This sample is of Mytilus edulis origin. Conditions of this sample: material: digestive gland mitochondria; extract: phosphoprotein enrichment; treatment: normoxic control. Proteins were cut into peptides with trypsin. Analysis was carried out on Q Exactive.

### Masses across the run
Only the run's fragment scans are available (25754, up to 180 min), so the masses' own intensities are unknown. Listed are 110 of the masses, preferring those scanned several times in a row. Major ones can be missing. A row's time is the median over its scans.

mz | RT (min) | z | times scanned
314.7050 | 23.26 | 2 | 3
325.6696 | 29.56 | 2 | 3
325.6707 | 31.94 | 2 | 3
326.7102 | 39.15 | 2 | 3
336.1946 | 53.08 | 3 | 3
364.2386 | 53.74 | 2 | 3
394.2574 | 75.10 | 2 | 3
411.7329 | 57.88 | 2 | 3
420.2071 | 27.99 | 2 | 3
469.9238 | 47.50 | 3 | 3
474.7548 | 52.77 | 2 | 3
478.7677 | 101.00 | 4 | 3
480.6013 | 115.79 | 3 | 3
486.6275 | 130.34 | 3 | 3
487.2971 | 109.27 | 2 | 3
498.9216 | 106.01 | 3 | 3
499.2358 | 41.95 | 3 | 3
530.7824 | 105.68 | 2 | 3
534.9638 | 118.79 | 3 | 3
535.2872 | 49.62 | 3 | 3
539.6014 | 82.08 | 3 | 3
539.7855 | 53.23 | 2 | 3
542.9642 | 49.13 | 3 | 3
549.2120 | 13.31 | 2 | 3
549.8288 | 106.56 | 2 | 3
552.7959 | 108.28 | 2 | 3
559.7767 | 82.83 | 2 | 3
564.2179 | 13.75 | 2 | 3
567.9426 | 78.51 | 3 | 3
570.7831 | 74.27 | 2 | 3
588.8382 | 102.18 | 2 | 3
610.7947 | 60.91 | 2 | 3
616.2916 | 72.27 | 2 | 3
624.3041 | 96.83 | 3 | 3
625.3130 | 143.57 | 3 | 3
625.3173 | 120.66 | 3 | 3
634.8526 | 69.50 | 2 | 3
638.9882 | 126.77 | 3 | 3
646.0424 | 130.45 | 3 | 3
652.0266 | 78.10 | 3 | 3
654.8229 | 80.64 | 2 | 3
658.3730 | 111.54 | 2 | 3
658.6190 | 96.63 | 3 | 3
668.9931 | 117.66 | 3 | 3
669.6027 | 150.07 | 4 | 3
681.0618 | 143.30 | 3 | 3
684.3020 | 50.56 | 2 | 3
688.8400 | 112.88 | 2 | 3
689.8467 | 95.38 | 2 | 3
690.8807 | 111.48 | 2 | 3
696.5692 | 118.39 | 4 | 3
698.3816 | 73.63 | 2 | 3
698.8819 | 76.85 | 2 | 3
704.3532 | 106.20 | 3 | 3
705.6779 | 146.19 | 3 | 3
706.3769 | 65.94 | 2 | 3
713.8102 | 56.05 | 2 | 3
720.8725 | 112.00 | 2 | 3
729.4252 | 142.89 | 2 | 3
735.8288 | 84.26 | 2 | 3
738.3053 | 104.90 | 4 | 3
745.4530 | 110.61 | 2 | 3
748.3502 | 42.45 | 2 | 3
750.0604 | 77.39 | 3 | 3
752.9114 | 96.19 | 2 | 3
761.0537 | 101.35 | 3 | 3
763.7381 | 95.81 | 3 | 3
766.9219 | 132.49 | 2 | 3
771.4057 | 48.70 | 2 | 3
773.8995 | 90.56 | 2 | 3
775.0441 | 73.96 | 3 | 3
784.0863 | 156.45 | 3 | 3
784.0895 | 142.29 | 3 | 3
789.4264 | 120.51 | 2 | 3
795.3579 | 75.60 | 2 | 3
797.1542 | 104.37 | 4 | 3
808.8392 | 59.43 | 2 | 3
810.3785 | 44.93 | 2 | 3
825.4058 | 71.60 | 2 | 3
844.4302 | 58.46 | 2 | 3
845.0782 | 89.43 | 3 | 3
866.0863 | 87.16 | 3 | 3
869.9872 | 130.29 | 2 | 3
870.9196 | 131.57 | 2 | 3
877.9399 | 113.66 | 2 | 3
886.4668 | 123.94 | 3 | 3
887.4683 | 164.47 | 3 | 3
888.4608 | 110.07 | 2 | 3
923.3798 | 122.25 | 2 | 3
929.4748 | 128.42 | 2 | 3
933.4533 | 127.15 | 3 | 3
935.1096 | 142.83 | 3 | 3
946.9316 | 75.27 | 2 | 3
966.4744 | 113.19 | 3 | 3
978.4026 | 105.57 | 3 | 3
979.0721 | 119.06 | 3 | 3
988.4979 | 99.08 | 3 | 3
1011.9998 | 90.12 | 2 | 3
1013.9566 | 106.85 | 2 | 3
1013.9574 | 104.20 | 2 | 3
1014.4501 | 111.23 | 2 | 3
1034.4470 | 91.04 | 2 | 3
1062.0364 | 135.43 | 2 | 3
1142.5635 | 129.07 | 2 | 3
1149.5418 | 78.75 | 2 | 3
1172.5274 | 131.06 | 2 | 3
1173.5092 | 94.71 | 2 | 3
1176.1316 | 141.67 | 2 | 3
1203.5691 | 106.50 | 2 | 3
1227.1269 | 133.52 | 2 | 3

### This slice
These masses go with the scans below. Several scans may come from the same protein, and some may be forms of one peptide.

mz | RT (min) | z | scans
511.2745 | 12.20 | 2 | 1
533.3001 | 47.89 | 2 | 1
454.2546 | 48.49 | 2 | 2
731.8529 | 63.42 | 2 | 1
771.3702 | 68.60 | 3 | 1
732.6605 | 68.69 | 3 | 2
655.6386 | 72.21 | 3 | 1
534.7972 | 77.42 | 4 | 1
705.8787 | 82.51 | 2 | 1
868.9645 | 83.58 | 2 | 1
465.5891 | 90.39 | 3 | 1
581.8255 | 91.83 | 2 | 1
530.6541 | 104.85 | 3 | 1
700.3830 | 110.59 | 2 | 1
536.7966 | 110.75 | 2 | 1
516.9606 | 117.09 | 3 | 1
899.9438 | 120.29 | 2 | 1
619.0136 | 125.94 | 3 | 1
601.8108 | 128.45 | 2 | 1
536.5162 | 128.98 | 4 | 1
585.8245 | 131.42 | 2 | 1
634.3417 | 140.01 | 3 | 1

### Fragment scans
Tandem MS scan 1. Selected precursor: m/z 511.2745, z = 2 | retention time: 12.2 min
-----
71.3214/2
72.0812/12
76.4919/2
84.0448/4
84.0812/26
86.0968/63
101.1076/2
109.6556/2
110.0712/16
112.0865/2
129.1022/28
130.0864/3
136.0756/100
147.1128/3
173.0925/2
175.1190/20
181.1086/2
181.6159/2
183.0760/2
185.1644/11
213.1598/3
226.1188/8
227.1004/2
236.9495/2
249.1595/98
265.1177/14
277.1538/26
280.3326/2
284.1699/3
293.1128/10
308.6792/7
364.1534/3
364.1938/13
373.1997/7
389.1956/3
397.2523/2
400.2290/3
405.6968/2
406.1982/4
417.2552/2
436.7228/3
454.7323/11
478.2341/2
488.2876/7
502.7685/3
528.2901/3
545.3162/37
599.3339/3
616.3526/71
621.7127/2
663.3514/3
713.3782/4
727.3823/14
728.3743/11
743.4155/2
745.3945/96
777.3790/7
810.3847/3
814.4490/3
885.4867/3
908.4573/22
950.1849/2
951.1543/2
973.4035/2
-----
Putative IDs:
#1 LYEAGANKR 99%
Fragment ions:
84.0448 → Imm-E-H2O
84.0812 → Imm-K-NH3
86.0968 → Imm-L/I
101.1076 → Imm-K
112.0865 → Imm-R-NH3
136.0756 → Imm-Y
175.1190 → y1
249.1595 → a2
265.1177 → YE-CO internal
277.1538 → b2
293.1128 → YE internal
308.6792 → y6(2+)
364.1938 → y7-H2O(2+)
373.1997 → y7(2+)
400.2290 → y3-NH3
406.1982 → b3
417.2552 → y3
454.7323 → y8(2+)
488.2876 → y4
528.2901 → y5-NH3
545.3162 → y5
616.3526 → y6
727.3823 → y7-H2O
728.3743 → y7-NH3
745.3945 → y7
908.4573 → y8

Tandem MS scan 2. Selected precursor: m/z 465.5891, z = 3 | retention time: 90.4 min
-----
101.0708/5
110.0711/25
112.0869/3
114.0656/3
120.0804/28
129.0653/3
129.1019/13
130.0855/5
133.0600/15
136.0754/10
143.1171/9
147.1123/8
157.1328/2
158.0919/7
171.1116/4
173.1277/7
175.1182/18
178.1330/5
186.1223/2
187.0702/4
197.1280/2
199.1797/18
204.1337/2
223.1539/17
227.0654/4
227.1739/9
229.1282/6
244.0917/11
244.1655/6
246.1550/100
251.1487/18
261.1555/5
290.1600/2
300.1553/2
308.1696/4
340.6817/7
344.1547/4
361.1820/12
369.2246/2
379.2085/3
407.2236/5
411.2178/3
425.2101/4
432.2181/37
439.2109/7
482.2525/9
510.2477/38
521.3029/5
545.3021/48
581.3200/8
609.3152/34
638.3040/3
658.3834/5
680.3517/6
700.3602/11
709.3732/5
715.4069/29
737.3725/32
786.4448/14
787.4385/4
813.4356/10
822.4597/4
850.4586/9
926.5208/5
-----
Putative IDs:
#1 HIGMAVAGLLADAR 99%
Fragment ions:
101.0708 → AG-CO internal
110.0711 → Imm-H
112.0869 → Imm-R-NH3
129.0653 → AG internal
143.1171 → IG-CO internal
158.0919 → y1-NH3
171.1116 → IG internal
175.1182 → y1
187.0702 → AD internal
199.1797 → LL-CO internal
223.1539 → a2
227.1739 → LL internal
229.1282 → y2-NH3
246.1550 → y2
251.1487 → b2
290.1600 → b3-H2O
300.1553 → LAD internal
308.1696 → b3
340.6817 → b7(2+)
344.1547 → y3-NH3
361.1820 → y3
411.2178 → a4
432.2181 → y4
439.2109 → b4
482.2525 → a5
510.2477 → b5
545.3021 → y5
581.3200 → a6
609.3152 → b6
658.3834 → y6
680.3517 → b7
709.3732 → a8
715.4069 → y7
737.3725 → b8
786.4448 → y8
822.4597 → a9
850.4586 → b9

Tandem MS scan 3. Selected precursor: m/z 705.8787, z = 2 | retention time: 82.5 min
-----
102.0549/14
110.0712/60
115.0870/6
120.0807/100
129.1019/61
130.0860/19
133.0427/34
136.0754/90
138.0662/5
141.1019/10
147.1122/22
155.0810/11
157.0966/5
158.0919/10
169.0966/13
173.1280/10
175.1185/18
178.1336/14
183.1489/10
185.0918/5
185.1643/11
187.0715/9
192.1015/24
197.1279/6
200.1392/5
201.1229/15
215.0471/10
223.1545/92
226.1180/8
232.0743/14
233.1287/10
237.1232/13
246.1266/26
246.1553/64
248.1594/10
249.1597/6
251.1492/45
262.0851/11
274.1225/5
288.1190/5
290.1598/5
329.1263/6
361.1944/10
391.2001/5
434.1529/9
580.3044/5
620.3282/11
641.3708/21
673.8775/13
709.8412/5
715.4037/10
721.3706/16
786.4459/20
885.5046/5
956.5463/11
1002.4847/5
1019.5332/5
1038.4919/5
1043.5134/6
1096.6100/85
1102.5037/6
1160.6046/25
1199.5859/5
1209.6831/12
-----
Against scan 2, the neutral mass is about 16.00 Da heavier. The peaks in common include that scan's b2, y1, y2, y7 and y8.
Putative IDs:
#1 HIGM(ox)AVAGLLADAR 99%
Fragment ions:
110.0712 → Imm-H
158.0919 → y1-NH3
175.1185 → y1
223.1545 → a2
246.1553 → y2
251.1492 → b2
290.1598 → b3-H2O
673.8775 → p-CH4SO(2+)
715.4037 → y7
786.4459 → y8
885.5046 → y9
956.5463 → y10
1096.6100 → y12-CH4SO
1160.6046 → y12
1209.6831 → y13-CH4SO

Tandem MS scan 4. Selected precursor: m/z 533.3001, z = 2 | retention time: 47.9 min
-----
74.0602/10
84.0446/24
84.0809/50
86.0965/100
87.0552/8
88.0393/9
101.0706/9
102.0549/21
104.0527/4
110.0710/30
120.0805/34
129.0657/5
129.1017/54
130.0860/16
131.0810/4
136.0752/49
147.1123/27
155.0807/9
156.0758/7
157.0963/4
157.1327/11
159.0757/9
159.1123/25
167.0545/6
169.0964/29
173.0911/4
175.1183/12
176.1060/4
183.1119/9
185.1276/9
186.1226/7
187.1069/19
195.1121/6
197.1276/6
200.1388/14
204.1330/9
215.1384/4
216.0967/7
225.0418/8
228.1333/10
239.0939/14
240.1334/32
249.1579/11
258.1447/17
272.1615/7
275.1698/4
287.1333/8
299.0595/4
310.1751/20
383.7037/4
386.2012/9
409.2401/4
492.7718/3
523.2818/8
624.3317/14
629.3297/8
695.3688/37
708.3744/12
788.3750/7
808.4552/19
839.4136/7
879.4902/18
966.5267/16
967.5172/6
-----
Putative IDs:
#1 VSALATNVYK 99%
Fragment ions:
74.0602 → Imm-T
84.0809 → Imm-K-NH3
86.0965 → Imm-L/I
87.0552 → Imm-N
129.1017 → y1-H2O
130.0860 → y1-NH3
131.0810 → SA-CO internal
136.0752 → Imm-Y
147.1123 → y1
155.0807 → AT-H2O internal
157.1327 → AL-CO internal
159.0757 → SA internal
159.1123 → a2
169.0964 → b2-H2O
173.0911 → AT internal
185.1276 → AL internal
187.1069 → b2
216.0967 → TN internal
240.1334 → b3-H2O
258.1447 → b3
272.1615 → SAL internal
287.1333 → ATN internal
310.1751 → y2
386.2012 → ATNV internal
409.2401 → y3
523.2818 → y4
624.3317 → y5
695.3688 → y6
808.4552 → y7
879.4902 → y8
966.5267 → y9

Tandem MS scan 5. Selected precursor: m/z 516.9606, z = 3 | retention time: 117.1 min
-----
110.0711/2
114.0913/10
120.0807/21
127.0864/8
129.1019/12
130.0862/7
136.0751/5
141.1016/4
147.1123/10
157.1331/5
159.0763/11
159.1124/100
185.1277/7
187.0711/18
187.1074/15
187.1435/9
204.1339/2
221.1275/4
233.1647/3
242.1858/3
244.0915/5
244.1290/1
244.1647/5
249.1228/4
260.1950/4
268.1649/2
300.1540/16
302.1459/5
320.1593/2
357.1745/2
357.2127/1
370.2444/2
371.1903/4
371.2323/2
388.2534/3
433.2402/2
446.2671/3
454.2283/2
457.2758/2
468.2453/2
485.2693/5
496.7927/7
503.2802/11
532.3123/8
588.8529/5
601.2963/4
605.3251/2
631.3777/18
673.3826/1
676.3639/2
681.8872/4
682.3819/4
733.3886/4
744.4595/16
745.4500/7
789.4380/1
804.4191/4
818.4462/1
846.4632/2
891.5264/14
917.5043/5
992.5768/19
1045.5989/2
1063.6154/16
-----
Putative IDs:
#1 SVDALATFIKDQIK 99%
Fragment ions:
120.0807 → Imm-F
129.1019 → y1-H2O
130.0862 → y1-NH3
147.1123 → y1
157.1331 → AL-CO internal
159.0763 → DA-CO internal
159.1124 → a2
185.1277 → AL internal
187.0711 → DA internal
187.1074 → b2
221.1275 → TF-CO internal
242.1858 → y2-H2O
244.0915 → DQ internal
244.1290 → KD internal
249.1228 → TF internal
260.1950 → y2
300.1540 → DAL internal
320.1593 → ATF internal
357.1745 → DQI internal
357.2127 → IKD internal
370.2444 → y3-H2O
371.1903 → DALA internal
371.2323 → y3-NH3
388.2534 → y3
446.2671 → y7(2+)
468.2453 → b5-H2O
485.2693 → y4-H2O
496.7927 → y8(2+)
503.2802 → y4
532.3123 → y9(2+)
588.8529 → y10(2+)
631.3777 → y5
681.8872 → y12(2+)
744.4595 → y6
891.5264 → y7
992.5768 → y8
1045.5989 → y9-H2O
1063.6154 → y9

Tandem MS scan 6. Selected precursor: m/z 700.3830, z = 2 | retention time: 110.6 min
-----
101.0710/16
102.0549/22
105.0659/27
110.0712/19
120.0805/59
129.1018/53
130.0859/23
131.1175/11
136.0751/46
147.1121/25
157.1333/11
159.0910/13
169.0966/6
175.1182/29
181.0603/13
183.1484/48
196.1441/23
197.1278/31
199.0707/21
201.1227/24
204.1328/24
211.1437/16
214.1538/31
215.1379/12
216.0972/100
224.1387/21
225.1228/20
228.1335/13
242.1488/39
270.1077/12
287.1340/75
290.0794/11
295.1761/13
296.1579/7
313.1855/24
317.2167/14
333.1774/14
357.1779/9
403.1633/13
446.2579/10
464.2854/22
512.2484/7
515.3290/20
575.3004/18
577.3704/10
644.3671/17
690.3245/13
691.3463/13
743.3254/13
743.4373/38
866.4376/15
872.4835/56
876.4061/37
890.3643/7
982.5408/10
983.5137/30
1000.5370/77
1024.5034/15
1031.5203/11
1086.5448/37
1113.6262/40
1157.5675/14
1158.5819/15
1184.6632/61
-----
Putative IDs:
#1 SQALQEVENLLR 99%
Fragment ions:
101.0710 → Imm-Q
102.0549 → Imm-E
175.1182 → y1
199.0707 → b2-NH3
216.0972 → b2
270.1077 → b3-NH3
287.1340 → b3
357.1779 → QEV internal
515.3290 → y4
644.3671 → y5
743.4373 → y6
872.4835 → y7
983.5137 → y8-NH3
1000.5370 → y8
1113.6262 → y9
1184.6632 → y10
Likely interfering peptide: QLAPIWDELGEK, 2+, precursor 699.87. Ions: y1 147.1121, b2 242.1488, b3 313.1855, y3 333.1774, y4 446.2579, y5 575.3004, y6 690.3245, y7 876.4061, y9 1086.5448

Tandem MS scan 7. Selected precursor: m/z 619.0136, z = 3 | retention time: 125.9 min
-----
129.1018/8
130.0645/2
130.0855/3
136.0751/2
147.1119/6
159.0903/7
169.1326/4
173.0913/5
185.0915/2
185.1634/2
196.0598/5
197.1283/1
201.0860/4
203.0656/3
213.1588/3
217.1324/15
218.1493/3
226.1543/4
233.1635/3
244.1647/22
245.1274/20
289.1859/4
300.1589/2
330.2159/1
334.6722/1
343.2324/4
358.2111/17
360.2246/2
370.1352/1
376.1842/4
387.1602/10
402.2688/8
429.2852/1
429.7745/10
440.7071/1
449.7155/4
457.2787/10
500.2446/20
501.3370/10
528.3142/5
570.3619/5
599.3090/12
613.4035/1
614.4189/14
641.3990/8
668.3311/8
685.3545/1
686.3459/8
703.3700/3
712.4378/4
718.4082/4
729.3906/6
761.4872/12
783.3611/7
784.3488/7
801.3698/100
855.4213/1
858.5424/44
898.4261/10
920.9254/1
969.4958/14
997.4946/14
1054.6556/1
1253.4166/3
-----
Putative IDs:
#1 RDDLVSDPVPFIVIAAK 99%
Fragment ions:
129.1018 → y1-H2O
130.0855 → y1-NH3
147.1119 → y1
169.1326 → PV-CO internal
185.1634 → LV-CO internal
197.1283 → PV internal
203.0656 → SD internal
213.1588 → LV internal
217.1324 → PF-CO internal
218.1493 → y2
245.1274 → PF internal
289.1859 → y3
300.1589 → b5(2+)
334.6722 → b6-H2O(2+)
358.2111 → PFI internal
360.2246 → FIV internal
370.1352 → b3-NH3
387.1602 → b3
402.2688 → y4
429.7745 → y8(2+)
440.7071 → b8-H2O(2+)
449.7155 → b8(2+)
457.2787 → VPFI internal
500.2446 → b4
501.3370 → y5
570.3619 → PFIVI internal
599.3090 → b5
614.4189 → y6
641.3990 → PFIVIA internal
668.3311 → b6-H2O
686.3459 → b6
761.4872 → y7
783.3611 → b7-H2O
784.3488 → b7-NH3
801.3698 → b7
858.5424 → y8
898.4261 → b8
969.4958 → a9
997.4946 → b9
1054.6556 → y10

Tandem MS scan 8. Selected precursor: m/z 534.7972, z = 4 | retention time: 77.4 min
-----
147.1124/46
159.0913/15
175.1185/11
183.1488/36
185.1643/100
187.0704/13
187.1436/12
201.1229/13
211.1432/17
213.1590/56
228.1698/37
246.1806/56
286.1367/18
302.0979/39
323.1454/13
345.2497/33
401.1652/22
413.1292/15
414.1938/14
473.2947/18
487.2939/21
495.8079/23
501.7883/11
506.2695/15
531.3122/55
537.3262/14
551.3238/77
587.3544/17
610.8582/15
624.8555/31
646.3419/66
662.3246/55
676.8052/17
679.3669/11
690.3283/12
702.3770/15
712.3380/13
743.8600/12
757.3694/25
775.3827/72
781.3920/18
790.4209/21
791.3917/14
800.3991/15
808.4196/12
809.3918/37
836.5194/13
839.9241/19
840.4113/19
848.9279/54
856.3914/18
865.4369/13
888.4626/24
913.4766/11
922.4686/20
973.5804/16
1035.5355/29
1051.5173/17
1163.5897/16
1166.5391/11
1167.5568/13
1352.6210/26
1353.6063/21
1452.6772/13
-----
Putative IDs:
#1 VLVKPIEGHQFLEDGEVVK 99%
Fragment ions:
147.1124 → y1
183.1488 → PI-CO internal
185.1643 → a2
187.0704 → EG internal
211.1432 → PI internal
213.1590 → b2
228.1698 → y2-H2O
246.1806 → y2
286.1367 → GEV internal
302.0979 → EDG internal
323.1454 → GHQ internal
345.2497 → y3
401.1652 → DGEV internal
487.2939 → b9(2+)
531.3122 → y5
551.3238 → b10(2+)
624.8555 → b11(2+)
646.3419 → y6
662.3246 → PIEGHQ internal
743.8600 → y13(2+)
757.3694 → y7-H2O
775.3827 → y7
791.3917 → y14-H2O(2+)
800.3991 → y14(2+)
836.5194 → b8
839.9241 → y15-H2O(2+)
840.4113 → y15-NH3(2+)
848.9279 → y15(2+)
888.4626 → y8
973.5804 → b9
1035.5355 → y9
1163.5897 → y10

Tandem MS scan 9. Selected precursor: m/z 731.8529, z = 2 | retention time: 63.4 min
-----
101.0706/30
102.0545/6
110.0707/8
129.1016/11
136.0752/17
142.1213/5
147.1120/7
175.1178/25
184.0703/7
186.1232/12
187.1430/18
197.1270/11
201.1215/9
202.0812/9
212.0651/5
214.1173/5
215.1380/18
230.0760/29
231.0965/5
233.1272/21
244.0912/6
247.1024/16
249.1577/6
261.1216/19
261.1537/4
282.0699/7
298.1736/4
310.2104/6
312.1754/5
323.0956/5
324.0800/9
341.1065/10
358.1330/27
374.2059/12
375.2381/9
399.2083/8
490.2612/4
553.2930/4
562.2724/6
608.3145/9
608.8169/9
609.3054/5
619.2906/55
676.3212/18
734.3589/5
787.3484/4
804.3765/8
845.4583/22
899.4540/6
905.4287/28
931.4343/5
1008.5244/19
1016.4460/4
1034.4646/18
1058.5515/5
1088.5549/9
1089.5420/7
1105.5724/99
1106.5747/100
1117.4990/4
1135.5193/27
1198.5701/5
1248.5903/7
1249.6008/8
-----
Putative IDs:
#1 NDQPYILGYSHR 99%
Fragment ions:
101.0706 → Imm-Q
110.0707 → Imm-H
136.0752 → Imm-Y
175.1178 → y1
202.0812 → a2
212.0651 → b2-H2O
230.0760 → b2
233.1272 → PY-CO internal
244.0912 → DQ internal
261.1216 → PY internal
312.1754 → y2
341.1065 → b3-NH3
358.1330 → b3
374.2059 → PYI internal
399.2083 → y3
553.2930 → y9(2+)
562.2724 → y4
608.3145 → y10-H2O(2+)
608.8169 → y10-H2O(2+) M+1
619.2906 → y5
845.4583 → y7
1008.5244 → y8
1088.5549 → y9-NH3
1105.5724 → y9
1106.5747 → y9 M+1

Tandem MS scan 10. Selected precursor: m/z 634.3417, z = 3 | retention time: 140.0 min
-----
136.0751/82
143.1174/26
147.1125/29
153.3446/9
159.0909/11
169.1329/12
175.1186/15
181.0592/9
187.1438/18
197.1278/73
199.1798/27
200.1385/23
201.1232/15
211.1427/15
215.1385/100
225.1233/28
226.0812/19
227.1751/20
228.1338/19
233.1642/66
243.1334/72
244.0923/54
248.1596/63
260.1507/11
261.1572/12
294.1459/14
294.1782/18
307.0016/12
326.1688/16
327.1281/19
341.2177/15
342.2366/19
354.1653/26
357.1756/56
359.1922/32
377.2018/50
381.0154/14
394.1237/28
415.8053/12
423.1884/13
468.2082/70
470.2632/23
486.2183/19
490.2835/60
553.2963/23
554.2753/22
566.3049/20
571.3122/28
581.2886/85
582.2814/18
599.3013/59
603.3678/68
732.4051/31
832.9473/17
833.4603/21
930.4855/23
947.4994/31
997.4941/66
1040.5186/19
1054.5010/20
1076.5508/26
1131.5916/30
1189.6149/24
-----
Putative IDs:
#1 ELENIILENTELLETK 99%
Fragment ions:
147.1125 → y1
199.1798 → II-CO internal
200.1385 → NI-CO internal
215.1385 → a2
225.1233 → b2-H2O
226.0812 → EN-H2O internal
227.1751 → II internal
228.1338 → NI internal
243.1334 → b2
244.0923 → EN internal
248.1596 → y2
341.2177 → NII internal
354.1653 → b3-H2O
357.1756 → LEN internal
359.1922 → y3-H2O
377.2018 → y3
468.2082 → b4-H2O
486.2183 → b4
490.2835 → y4
581.2886 → b5-H2O
582.2814 → b5-NH3
599.3013 → b5
603.3678 → y5
732.4051 → y6
833.4603 → y7
930.4855 → y8-NH3
947.4994 → y8
1076.5508 → y9
1189.6149 → y10

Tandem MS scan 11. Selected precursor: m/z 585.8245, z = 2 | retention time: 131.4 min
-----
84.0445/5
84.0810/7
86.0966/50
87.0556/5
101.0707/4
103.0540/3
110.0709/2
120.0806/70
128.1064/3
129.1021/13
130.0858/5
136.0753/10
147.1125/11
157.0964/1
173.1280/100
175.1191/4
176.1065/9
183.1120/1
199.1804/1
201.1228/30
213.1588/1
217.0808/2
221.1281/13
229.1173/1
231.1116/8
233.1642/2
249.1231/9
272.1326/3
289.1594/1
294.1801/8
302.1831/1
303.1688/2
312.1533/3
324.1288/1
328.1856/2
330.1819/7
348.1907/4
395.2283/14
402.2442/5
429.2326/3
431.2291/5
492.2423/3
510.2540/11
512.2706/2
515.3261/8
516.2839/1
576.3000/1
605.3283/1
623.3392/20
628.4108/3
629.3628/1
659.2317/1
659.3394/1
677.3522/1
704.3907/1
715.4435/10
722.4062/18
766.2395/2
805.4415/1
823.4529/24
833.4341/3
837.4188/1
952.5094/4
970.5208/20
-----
Putative IDs:
#1 SLFTVLDTFK 99%
Fragment ions:
84.0810 → Imm-K-NH3
86.0966 → Imm-L/I
120.0806 → Imm-F
129.1021 → y1-H2O
130.0858 → y1-NH3
147.1125 → y1
173.1280 → a2
183.1120 → b2-H2O
201.1228 → b2
213.1588 → VL internal
217.0808 → DT internal
221.1281 → FT-CO internal
229.1173 → LD internal
231.1116 → FT-H2O internal
249.1231 → FT internal
294.1801 → y2
303.1688 → y5-H2O(2+)
328.1856 → VLD internal
330.1819 → b3-H2O
348.1907 → b3
395.2283 → y3
429.2326 → TVLD internal
431.2291 → b4-H2O
492.2423 → y4-H2O
510.2540 → y4
605.3283 → y5-H2O
623.3392 → y5
704.3907 → y6-H2O
722.4062 → y6
805.4415 → y7-H2O
823.4529 → y7
952.5094 → y8-H2O
970.5208 → y8

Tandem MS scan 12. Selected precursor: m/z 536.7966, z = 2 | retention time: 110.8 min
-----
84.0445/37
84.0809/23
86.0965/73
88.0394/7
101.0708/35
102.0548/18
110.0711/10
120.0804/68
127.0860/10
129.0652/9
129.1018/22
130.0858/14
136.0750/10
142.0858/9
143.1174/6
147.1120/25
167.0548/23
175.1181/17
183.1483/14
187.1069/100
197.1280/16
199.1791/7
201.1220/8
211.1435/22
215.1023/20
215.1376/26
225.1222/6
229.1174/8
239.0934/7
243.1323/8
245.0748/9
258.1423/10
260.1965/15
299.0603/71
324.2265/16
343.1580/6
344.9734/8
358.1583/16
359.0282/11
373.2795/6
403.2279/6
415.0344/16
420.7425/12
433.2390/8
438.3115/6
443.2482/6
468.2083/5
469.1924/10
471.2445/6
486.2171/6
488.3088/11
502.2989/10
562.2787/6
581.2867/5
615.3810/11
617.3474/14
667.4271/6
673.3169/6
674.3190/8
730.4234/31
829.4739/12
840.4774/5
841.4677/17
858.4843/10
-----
Putative IDs:
#1 DVQLEDILK 99%
Fragment ions:
84.0445 → Imm-E-H2O
84.0809 → Imm-K-NH3
86.0965 → Imm-L/I
88.0394 → a1
101.0708 → Imm-Q
102.0548 → Imm-E
129.1018 → y1-H2O
130.0858 → y1-NH3
147.1120 → y1
187.1069 → a2
215.1023 → b2
260.1965 → y2
343.1580 → b3
358.1583 → LED internal
373.2795 → y3
420.7425 → y7-H2O(2+)
471.2445 → LEDI internal
486.2171 → QLED internal
488.3088 → y4
617.3474 → y5
730.4234 → y6
840.4774 → y7-H2O
841.4677 → y7-NH3
858.4843 → y7

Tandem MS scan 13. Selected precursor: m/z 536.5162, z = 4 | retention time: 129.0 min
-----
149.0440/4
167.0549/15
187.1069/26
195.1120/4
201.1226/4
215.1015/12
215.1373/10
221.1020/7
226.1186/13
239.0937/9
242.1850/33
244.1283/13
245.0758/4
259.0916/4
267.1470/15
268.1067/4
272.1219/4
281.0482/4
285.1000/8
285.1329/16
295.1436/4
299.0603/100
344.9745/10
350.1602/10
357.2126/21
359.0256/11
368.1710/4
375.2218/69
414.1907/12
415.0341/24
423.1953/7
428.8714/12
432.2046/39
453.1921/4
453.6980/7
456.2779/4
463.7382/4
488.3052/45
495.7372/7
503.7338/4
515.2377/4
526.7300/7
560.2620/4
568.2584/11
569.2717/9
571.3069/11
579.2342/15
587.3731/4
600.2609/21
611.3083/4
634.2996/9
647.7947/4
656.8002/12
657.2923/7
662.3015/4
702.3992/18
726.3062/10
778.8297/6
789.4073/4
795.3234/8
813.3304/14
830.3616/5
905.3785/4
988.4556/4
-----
Putative IDs:
#1 FFHM(ox)FSKEELEDVIKDI 99%
Fragment ions:
187.1069 → DV-CO internal
215.1015 → DV internal
242.1850 → IK internal
244.1283 → KD internal
245.0758 → ED internal
259.0916 → EE internal
267.1470 → a2
285.1000 → HM(ox) internal
285.1329 → FH internal
295.1436 → b2
357.2126 → y3-H2O
375.2218 → y3
414.1907 → b3-H2O
432.2046 → b3
456.2779 → DVIK internal
488.3052 → y4
515.2377 → b4-CH4SO
526.7300 → b8-H2O(2+)
579.2342 → b4
587.3731 → y5
600.2609 → b9(2+)
647.7947 → b10-H2O(2+)
656.8002 → b10(2+)
662.3015 → b5-CH4SO
702.3992 → y6
726.3062 → b5
778.8297 → b12(2+)
795.3234 → b6-H2O
813.3304 → b6

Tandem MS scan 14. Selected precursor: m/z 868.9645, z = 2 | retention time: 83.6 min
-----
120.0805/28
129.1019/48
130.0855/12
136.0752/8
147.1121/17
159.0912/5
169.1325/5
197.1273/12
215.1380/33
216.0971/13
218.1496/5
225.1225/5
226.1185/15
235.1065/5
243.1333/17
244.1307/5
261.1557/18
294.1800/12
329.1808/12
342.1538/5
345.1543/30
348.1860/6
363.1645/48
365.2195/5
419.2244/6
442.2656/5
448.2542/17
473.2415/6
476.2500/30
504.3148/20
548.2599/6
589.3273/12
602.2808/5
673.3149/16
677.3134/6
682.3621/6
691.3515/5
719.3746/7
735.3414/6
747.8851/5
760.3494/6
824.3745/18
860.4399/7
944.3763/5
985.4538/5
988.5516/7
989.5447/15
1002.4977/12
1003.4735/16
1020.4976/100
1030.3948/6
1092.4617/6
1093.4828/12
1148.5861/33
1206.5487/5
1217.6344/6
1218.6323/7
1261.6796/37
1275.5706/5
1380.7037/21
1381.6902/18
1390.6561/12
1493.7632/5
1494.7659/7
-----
Putative IDs:
#1 FSQILKPVFEEASNK 99%
Fragment ions:
120.0805 → Imm-F
129.1019 → y1-H2O
130.0855 → y1-NH3
147.1121 → y1
169.1325 → PV-CO internal
197.1273 → PV internal
216.0971 → SQ internal
235.1065 → b2
244.1307 → y2-NH3
261.1557 → y2
329.1808 → SQI internal
345.1543 → b3-H2O
348.1860 → y3
363.1645 → b3
419.2244 → y4
442.2656 → SQIL internal
448.2542 → a4
476.2500 → b4
548.2599 → y5
589.3273 → b5
602.2808 → PVFEE internal
673.3149 → PVFEEA internal
677.3134 → y6
824.3745 → y7
860.4399 → p-NH3(2+)
1002.4977 → y9-H2O
1003.4735 → y9-NH3
1020.4976 → y9
1148.5861 → y10
1261.6796 → y11

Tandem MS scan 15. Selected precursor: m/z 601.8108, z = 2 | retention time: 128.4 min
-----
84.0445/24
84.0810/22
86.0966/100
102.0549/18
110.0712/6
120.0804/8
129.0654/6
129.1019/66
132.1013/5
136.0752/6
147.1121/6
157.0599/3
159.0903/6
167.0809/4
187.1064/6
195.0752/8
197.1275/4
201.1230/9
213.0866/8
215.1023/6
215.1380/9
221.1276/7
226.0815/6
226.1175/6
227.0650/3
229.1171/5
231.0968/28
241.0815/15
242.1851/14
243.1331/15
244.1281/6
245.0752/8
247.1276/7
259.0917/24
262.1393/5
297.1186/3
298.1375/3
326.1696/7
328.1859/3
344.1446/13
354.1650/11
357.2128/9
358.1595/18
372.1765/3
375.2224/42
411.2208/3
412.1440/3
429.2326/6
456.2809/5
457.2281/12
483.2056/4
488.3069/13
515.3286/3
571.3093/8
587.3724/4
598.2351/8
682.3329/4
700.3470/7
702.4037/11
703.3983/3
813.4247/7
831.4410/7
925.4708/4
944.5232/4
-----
Relative to scan 13, this peptide measures about 940.43 Da lighter. Shared peaks include that scan's y3, y4, y5 and y6.
Putative IDs:
#1 EELEDVIKDI 99%
Fragment ions:
84.0445 → Imm-E-H2O
84.0810 → Imm-K-NH3
86.0966 → Imm-L/I
102.0549 → a1
132.1013 → y1
187.1064 → DV-CO internal
215.1023 → DV internal
215.1380 → EL-CO internal
227.0650 → ED-H2O internal
229.1171 → y2-H2O
231.0968 → a2
241.0815 → b2-H2O
242.1851 → IK internal
243.1331 → EL internal
244.1281 → KD internal
245.0752 → ED internal
247.1276 → y2
259.0917 → b2
328.1859 → DVI internal
344.1446 → EDV internal
354.1650 → b3-H2O
357.2128 → y3-H2O
358.1595 → LED internal
372.1765 → b3
375.2224 → y3
456.2809 → DVIK internal
457.2281 → LEDV internal
483.2056 → b4-H2O
488.3069 → y4
587.3724 → y5
598.2351 → b5-H2O
702.4037 → y6
813.4247 → y7-H2O
831.4410 → y7
944.5232 → y8

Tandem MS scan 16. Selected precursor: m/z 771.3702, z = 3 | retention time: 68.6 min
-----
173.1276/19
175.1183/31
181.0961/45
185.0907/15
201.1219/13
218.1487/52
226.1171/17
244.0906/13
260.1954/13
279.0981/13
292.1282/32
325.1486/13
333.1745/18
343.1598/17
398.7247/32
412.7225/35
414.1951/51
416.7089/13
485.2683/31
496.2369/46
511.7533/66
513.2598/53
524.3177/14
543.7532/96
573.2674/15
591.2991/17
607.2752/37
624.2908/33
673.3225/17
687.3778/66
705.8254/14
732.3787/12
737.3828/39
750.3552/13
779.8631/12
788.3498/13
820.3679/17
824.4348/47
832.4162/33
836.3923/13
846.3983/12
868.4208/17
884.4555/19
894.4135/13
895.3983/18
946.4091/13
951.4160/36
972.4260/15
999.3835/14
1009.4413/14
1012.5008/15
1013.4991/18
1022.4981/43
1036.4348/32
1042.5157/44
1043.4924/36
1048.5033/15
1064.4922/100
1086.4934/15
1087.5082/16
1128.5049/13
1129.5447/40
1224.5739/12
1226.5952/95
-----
Putative IDs:
#1 KGPQLYHM(ox)DPSGTFIQYDAK 99%
Fragment ions:
185.0907 → PS internal
201.1219 → y2-NH3
218.1487 → y2
226.1171 → PQ internal
279.0981 → YD internal
292.1282 → QY internal
333.1745 → y3
343.1598 → PSGT internal
412.7225 → b7(2+)
496.2369 → y4
524.3177 → b5
543.7532 → b9(2+)
607.2752 → y5-NH3
624.2908 → y5
687.3778 → b6
705.8254 → b13-H2O(2+)
737.3828 → y6
788.3498 → b14(2+)
824.4348 → b7
836.3923 → b15-NH3(2+)
884.4555 → y7
1022.4981 → b9-CH4SO
1042.5157 → y9
1086.4934 → b9
1129.5447 → y10
1226.5952 → y11

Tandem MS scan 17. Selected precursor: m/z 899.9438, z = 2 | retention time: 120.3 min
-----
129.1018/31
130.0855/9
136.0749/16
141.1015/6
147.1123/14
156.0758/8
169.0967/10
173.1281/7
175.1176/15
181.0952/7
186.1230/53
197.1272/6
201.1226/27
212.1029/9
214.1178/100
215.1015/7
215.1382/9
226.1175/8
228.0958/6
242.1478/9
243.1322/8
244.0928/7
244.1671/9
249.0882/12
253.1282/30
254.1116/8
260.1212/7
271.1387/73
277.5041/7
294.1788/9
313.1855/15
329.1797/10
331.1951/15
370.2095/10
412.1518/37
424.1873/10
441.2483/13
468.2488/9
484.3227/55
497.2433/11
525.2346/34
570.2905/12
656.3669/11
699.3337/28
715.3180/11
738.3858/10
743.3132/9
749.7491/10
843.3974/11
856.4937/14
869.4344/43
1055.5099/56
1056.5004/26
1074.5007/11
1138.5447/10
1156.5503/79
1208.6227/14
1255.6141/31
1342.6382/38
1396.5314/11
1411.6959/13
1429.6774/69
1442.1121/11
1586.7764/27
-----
Putative IDs:
#1 NVGVSSVTGEGIEEFFK 99%
Fragment ions:
129.1018 → y1-H2O
130.0855 → y1-NH3
147.1123 → y1
173.1281 → VT-CO internal
186.1230 → a2
201.1226 → VT internal
214.1178 → b2
215.1382 → IE-CO internal
243.1322 → IE internal
244.0928 → GEG internal
253.1282 → b3-H2O
254.1116 → b3-NH3
271.1387 → b3
294.1788 → y2
370.2095 → b4
424.1873 → EFF internal
441.2483 → y3
570.2905 → y4
699.3337 → y5
869.4344 → y7
1055.5099 → y9
1138.5447 → y10-H2O
1156.5503 → y10
1255.6141 → y11
1342.6382 → y12
1429.6774 → y13

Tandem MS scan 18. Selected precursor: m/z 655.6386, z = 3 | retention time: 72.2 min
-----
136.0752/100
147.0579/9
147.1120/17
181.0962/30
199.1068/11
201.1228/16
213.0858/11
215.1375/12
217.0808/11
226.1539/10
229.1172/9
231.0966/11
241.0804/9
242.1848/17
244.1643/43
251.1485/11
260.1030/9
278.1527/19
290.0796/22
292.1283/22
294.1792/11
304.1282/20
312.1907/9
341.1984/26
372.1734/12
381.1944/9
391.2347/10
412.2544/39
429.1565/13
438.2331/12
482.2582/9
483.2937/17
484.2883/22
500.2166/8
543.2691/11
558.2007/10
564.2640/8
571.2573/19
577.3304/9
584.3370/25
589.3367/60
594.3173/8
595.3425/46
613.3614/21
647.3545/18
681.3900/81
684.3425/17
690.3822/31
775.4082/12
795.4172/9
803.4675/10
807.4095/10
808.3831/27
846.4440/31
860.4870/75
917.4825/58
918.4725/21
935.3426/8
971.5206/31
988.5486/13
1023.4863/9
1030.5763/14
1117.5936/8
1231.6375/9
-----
Putative IDs:
#1 IDC(pam)DSENSIAAQYHISK 70%
Fragment ions:
136.0752 → Imm-Y
147.1120 → y1
201.1228 → a2
229.1172 → b2
484.2883 → y4
647.3545 → y5
775.4082 → y6
846.4440 → y7
917.4825 → y8
935.3426 → b8
1030.5763 → y9
1117.5936 → y10
1231.6375 → y11

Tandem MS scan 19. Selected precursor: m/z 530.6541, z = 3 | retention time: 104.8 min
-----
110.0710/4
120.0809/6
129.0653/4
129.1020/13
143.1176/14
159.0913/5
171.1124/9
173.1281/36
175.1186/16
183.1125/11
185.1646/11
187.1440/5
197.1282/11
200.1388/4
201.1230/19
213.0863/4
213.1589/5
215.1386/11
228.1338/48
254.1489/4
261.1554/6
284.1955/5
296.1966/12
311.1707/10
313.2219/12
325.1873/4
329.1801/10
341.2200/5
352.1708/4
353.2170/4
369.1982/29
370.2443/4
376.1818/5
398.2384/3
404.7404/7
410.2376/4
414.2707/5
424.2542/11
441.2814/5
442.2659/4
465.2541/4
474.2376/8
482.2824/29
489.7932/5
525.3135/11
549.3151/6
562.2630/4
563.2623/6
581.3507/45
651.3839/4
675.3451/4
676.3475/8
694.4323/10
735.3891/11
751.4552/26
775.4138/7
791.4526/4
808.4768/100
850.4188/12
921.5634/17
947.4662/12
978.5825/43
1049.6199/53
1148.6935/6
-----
Putative IDs:
#1 AGVITVAGLGGIVLGHR 99%
Fragment ions:
110.0710 → Imm-H
129.0653 → b2
173.1281 → TV-CO internal
175.1186 → y1
183.1125 → TV-H2O internal
185.1646 → VI-CO internal
187.1440 → IT-CO internal
197.1282 → IT-H2O internal
200.1388 → a3
201.1230 → TV internal
213.1589 → VI internal
215.1386 → IT internal
228.1338 → b3
313.2219 → a4
329.1801 → TVAG internal
341.2200 → b4
352.1708 → y3-NH3
369.1982 → y3
404.7404 → y8(2+)
414.2707 → a5
424.2542 → b5-H2O
442.2659 → b5
465.2541 → y4-NH3
482.2824 → y4
489.7932 → y10(2+)
525.3135 → y11(2+)
581.3507 → y5
651.3839 → b8-H2O
694.4323 → y6
751.4552 → y7
791.4526 → y8-NH3
808.4768 → y8
921.5634 → y9
978.5825 → y10
1049.6199 → y11
1148.6935 → y12
Likely interfering peptide: GLIVLWDNK, 2+, precursor 529.31. Ions: b2 171.1124, y2 261.1554, b3 284.1955, y3 376.1818, y4 562.2630, y5 675.3451

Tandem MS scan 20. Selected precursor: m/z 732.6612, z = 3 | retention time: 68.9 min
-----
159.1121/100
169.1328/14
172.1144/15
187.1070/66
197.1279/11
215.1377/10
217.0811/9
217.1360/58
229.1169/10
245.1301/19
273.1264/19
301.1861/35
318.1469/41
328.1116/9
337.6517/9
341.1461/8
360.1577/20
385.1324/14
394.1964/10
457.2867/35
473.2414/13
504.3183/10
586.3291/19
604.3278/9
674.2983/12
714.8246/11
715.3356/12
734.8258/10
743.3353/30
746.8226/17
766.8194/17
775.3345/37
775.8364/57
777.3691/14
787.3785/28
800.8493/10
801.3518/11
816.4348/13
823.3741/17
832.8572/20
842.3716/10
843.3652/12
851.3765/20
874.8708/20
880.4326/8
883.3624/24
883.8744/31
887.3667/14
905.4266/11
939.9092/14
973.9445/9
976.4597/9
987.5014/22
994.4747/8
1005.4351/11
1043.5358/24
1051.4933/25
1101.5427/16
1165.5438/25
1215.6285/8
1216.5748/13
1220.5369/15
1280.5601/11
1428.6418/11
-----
Putative IDs:
#1 SVMITDGPDDNGNM(ox)FERPGK 99%
Fragment ions:
159.1121 → a2
187.1070 → b2
197.1279 → IT-H2O internal
215.1377 → IT internal
217.0811 → TD internal
217.1360 → MI-CO internal
245.1301 → MI internal
301.1861 → y3
318.1469 → b3
328.1116 → PDD internal
385.1324 → DGPD internal
457.2867 → y4
586.3291 → y5
714.8246 → y13-CH4SO(2+)
743.3353 → y14-CH4SO(2+)
746.8226 → y13(2+)
766.8194 → y14-NH3(2+)
775.3345 → y14(2+)
775.8364 → y14(2+) M+1
800.8493 → y15-CH4SO(2+)
801.3518 → y15-CH4SO(2+) M+1
816.4348 → y7-CH4SO
832.8572 → y15(2+)
880.4326 → y7
939.9092 → y17(2+)
976.4597 → y8-H2O
987.5014 → y9-CH4SO
994.4747 → y8
1005.4351 → y18(2+)
1051.4933 → y9
1101.5427 → y10-CH4SO
1165.5438 → y10
1280.5601 → y11
1428.6418 → y13-CH4SO

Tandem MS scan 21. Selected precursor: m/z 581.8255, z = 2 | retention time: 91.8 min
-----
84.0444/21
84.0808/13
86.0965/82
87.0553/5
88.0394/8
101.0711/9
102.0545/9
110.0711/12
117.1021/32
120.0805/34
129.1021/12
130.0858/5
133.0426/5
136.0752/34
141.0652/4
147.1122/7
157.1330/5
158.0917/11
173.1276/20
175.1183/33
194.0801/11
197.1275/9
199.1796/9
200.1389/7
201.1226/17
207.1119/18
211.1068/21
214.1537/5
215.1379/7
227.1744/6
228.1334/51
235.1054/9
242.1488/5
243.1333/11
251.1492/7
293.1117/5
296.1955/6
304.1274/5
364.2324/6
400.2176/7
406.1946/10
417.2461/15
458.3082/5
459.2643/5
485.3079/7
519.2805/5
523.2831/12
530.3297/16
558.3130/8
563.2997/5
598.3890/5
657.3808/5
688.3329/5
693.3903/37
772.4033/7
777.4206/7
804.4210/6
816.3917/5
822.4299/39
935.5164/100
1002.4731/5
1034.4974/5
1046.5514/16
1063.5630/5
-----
Putative IDs:
#1 VQLEYILER 99%
Fragment ions:
84.0444 → Imm-E-H2O
86.0965 → Imm-L/I
101.0711 → Imm-Q
102.0545 → Imm-E
136.0752 → Imm-Y
158.0917 → y1-NH3
175.1183 → y1
199.1796 → IL-CO internal
200.1389 → a2
211.1068 → b2-NH3
214.1537 → QL-CO internal
215.1379 → LE-CO internal
227.1744 → IL internal
228.1334 → b2
242.1488 → QL internal
243.1333 → LE internal
293.1117 → EY internal
400.2176 → y3-NH3
406.1946 → LEY internal
417.2461 → y3
519.2805 → LEYI internal
523.2831 → y8-H2O(2+)
530.3297 → y4
693.3903 → y5
804.4210 → y6-H2O
822.4299 → y6
935.5164 → y7
1046.5514 → y8-NH3
1063.5630 → y8

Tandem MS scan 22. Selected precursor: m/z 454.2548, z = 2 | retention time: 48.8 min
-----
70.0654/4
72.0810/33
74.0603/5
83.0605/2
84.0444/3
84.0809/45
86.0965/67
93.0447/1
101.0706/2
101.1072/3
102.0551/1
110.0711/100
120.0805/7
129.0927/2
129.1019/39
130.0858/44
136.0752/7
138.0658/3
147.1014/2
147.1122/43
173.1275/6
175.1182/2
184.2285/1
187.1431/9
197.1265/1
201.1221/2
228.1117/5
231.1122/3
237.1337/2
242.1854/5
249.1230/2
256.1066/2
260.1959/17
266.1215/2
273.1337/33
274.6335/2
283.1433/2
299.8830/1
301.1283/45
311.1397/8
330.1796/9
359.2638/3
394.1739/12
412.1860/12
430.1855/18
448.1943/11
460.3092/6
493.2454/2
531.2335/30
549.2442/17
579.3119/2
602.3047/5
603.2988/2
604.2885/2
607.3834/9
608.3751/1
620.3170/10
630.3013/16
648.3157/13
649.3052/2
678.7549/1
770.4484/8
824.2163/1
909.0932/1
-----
Putative IDs:
#1 HYFTVLK 99%
Fragment ions:
72.0810 → Imm-V
74.0603 → Imm-T
84.0809 → Imm-K-NH3
86.0965 → Imm-L/I
101.1072 → Imm-K
110.0711 → Imm-H
120.0805 → Imm-F
129.1019 → y1-H2O
130.0858 → y1-NH3
136.0752 → Imm-Y
147.1122 → y1
173.1275 → TV-CO internal
201.1221 → TV internal
231.1122 → FT-H2O internal
242.1854 → y2-H2O
249.1230 → FT internal
260.1959 → y2
266.1215 → b4-H2O(2+)
273.1337 → a2
283.1433 → YF-CO internal
301.1283 → b2
311.1397 → YF internal
359.2638 → y3
394.1739 → YFT-H2O internal
412.1860 → YFT internal
430.1855 → b3-H2O
448.1943 → b3
460.3092 → y4
531.2335 → b4-H2O
549.2442 → b4
607.3834 → y5
620.3170 → a5
630.3013 → b5-H2O
648.3157 → b5
770.4484 → y6

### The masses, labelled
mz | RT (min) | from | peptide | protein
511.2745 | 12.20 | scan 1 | LYEAGANKR | Proteasome subunit alpha type (A0A8S3STA3)
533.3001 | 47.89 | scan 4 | VSALATNVYK | SPAG9 (A0A8S3R9W6)
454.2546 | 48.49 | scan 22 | HYFTVLK | CYC1 (A0A8S3S9P6)
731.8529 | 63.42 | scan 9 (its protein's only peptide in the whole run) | NDQPYILGYSHR | C1q domain-containing protein (A0A8S3SJ05) (rests on one peptide)
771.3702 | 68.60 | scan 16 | KGPQLYHM(ox)DPSGTFIQYDAK | Proteasome subunit alpha type (A0A8S3PV36)
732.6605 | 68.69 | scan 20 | SVMITDGPDDNGNM(ox)FERPGK | CYC1 (A0A8S3S9P6)
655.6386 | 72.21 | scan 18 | IDC(pam)DSENSIAAQYHISK (uncertain) | Thioredoxin domain-containing protein (A0A8S3T177), if the peptide is right
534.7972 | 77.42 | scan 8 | VLVKPIEGHQFLEDGEVVK | Uncharacterized protein (A0A8S3SGX1)
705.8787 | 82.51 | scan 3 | HIGM(ox)AVAGLLADAR | Proteasome subunit alpha type (A0A8S3STA3)
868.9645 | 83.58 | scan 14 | FSQILKPVFEEASNK | Thioredoxin domain-containing protein (A0A8S3T177)
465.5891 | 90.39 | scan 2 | HIGMAVAGLLADAR | Proteasome subunit alpha type (A0A8S3STA3)
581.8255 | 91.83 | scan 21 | VQLEYILER | ABCD3 (A0A8S3TQM2)
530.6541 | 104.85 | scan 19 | AGVITVAGLGGIVLGHR | MICOS complex subunit (A0A8S3UHE8)
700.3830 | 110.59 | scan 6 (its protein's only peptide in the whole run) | SQALQEVENLLR | STK31 (A0A8S3QPQ5) (rests on one peptide)
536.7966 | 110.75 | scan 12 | DVQLEDILK | ABCD3 (A0A8S3TQM2)
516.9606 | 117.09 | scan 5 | SVDALATFIKDQIK | Thioredoxin domain-containing protein (A0A8S3T177)
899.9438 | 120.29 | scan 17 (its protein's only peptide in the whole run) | NVGVSSVTGEGIEEFFK | GPN-loop GTPase (A0A8S3SHG1) (rests on one peptide)
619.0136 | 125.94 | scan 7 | RDDLVSDPVPFIVIAAK | Uncharacterized protein (A0A8S3SGX1)
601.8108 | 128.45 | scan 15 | EELEDVIKDI | Proteasome subunit alpha type (A0A8S3PV36)
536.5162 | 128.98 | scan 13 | FFHM(ox)FSKEELEDVIKDI | Proteasome subunit alpha type (A0A8S3PV36)
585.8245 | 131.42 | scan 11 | SLFTVLDTFK | MICOS complex subunit (A0A8S3UHE8)
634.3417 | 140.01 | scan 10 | ELENIILENTELLETK | SPAG9 (A0A8S3R9W6)

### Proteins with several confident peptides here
- Scans 1, 2 and 3: 2 peptides of Proteasome subunit alpha type (MEDL_35177, A0A8S3STA3). These scans cover residues 58-66 and 73-86 of its 255 residues.
- Scans 4 and 10: 2 peptides of SPAG9 (MEDL_18121, A0A8S3R9W6). These scans cover residues 22-31 and 497-512 of its 531 residues.
- Scans 5 and 14: 2 peptides of Thioredoxin domain-containing protein (MEDL_37520, A0A8S3T177). These scans cover residues 59-73 and 127-140 of its 447 residues. Scan 18 may belong here too.
- Scans 7 and 8: 2 peptides of Uncharacterized protein (MEDL_33236, A0A8S3SGX1). These scans cover residues 58-76 and 132-148 of its 342 residues.
- Scans 11 and 19: 2 peptides of MICOS complex subunit (MEDL_54355, A0A8S3UHE8). These scans cover residues 50-59 and 93-109 of its 575 residues.
- Scans 12 and 21: 2 peptides of ABCD3 (MEDL_44798, A0A8S3TQM2). These scans cover residues 43-51 and 53-61 of its 163 residues.
- Scans 13, 15 and 16: 3 peptides of Proteasome subunit alpha type (MEDL_2383, A0A8S3PV36). These scans cover residues 133-152 and 209-225 of its 225 residues.
- Scans 20 and 22: 2 peptides of CYC1 (MEDL_29731, A0A8S3S9P6). These scans cover residues 131-150 and 289-295 of its 305 residues.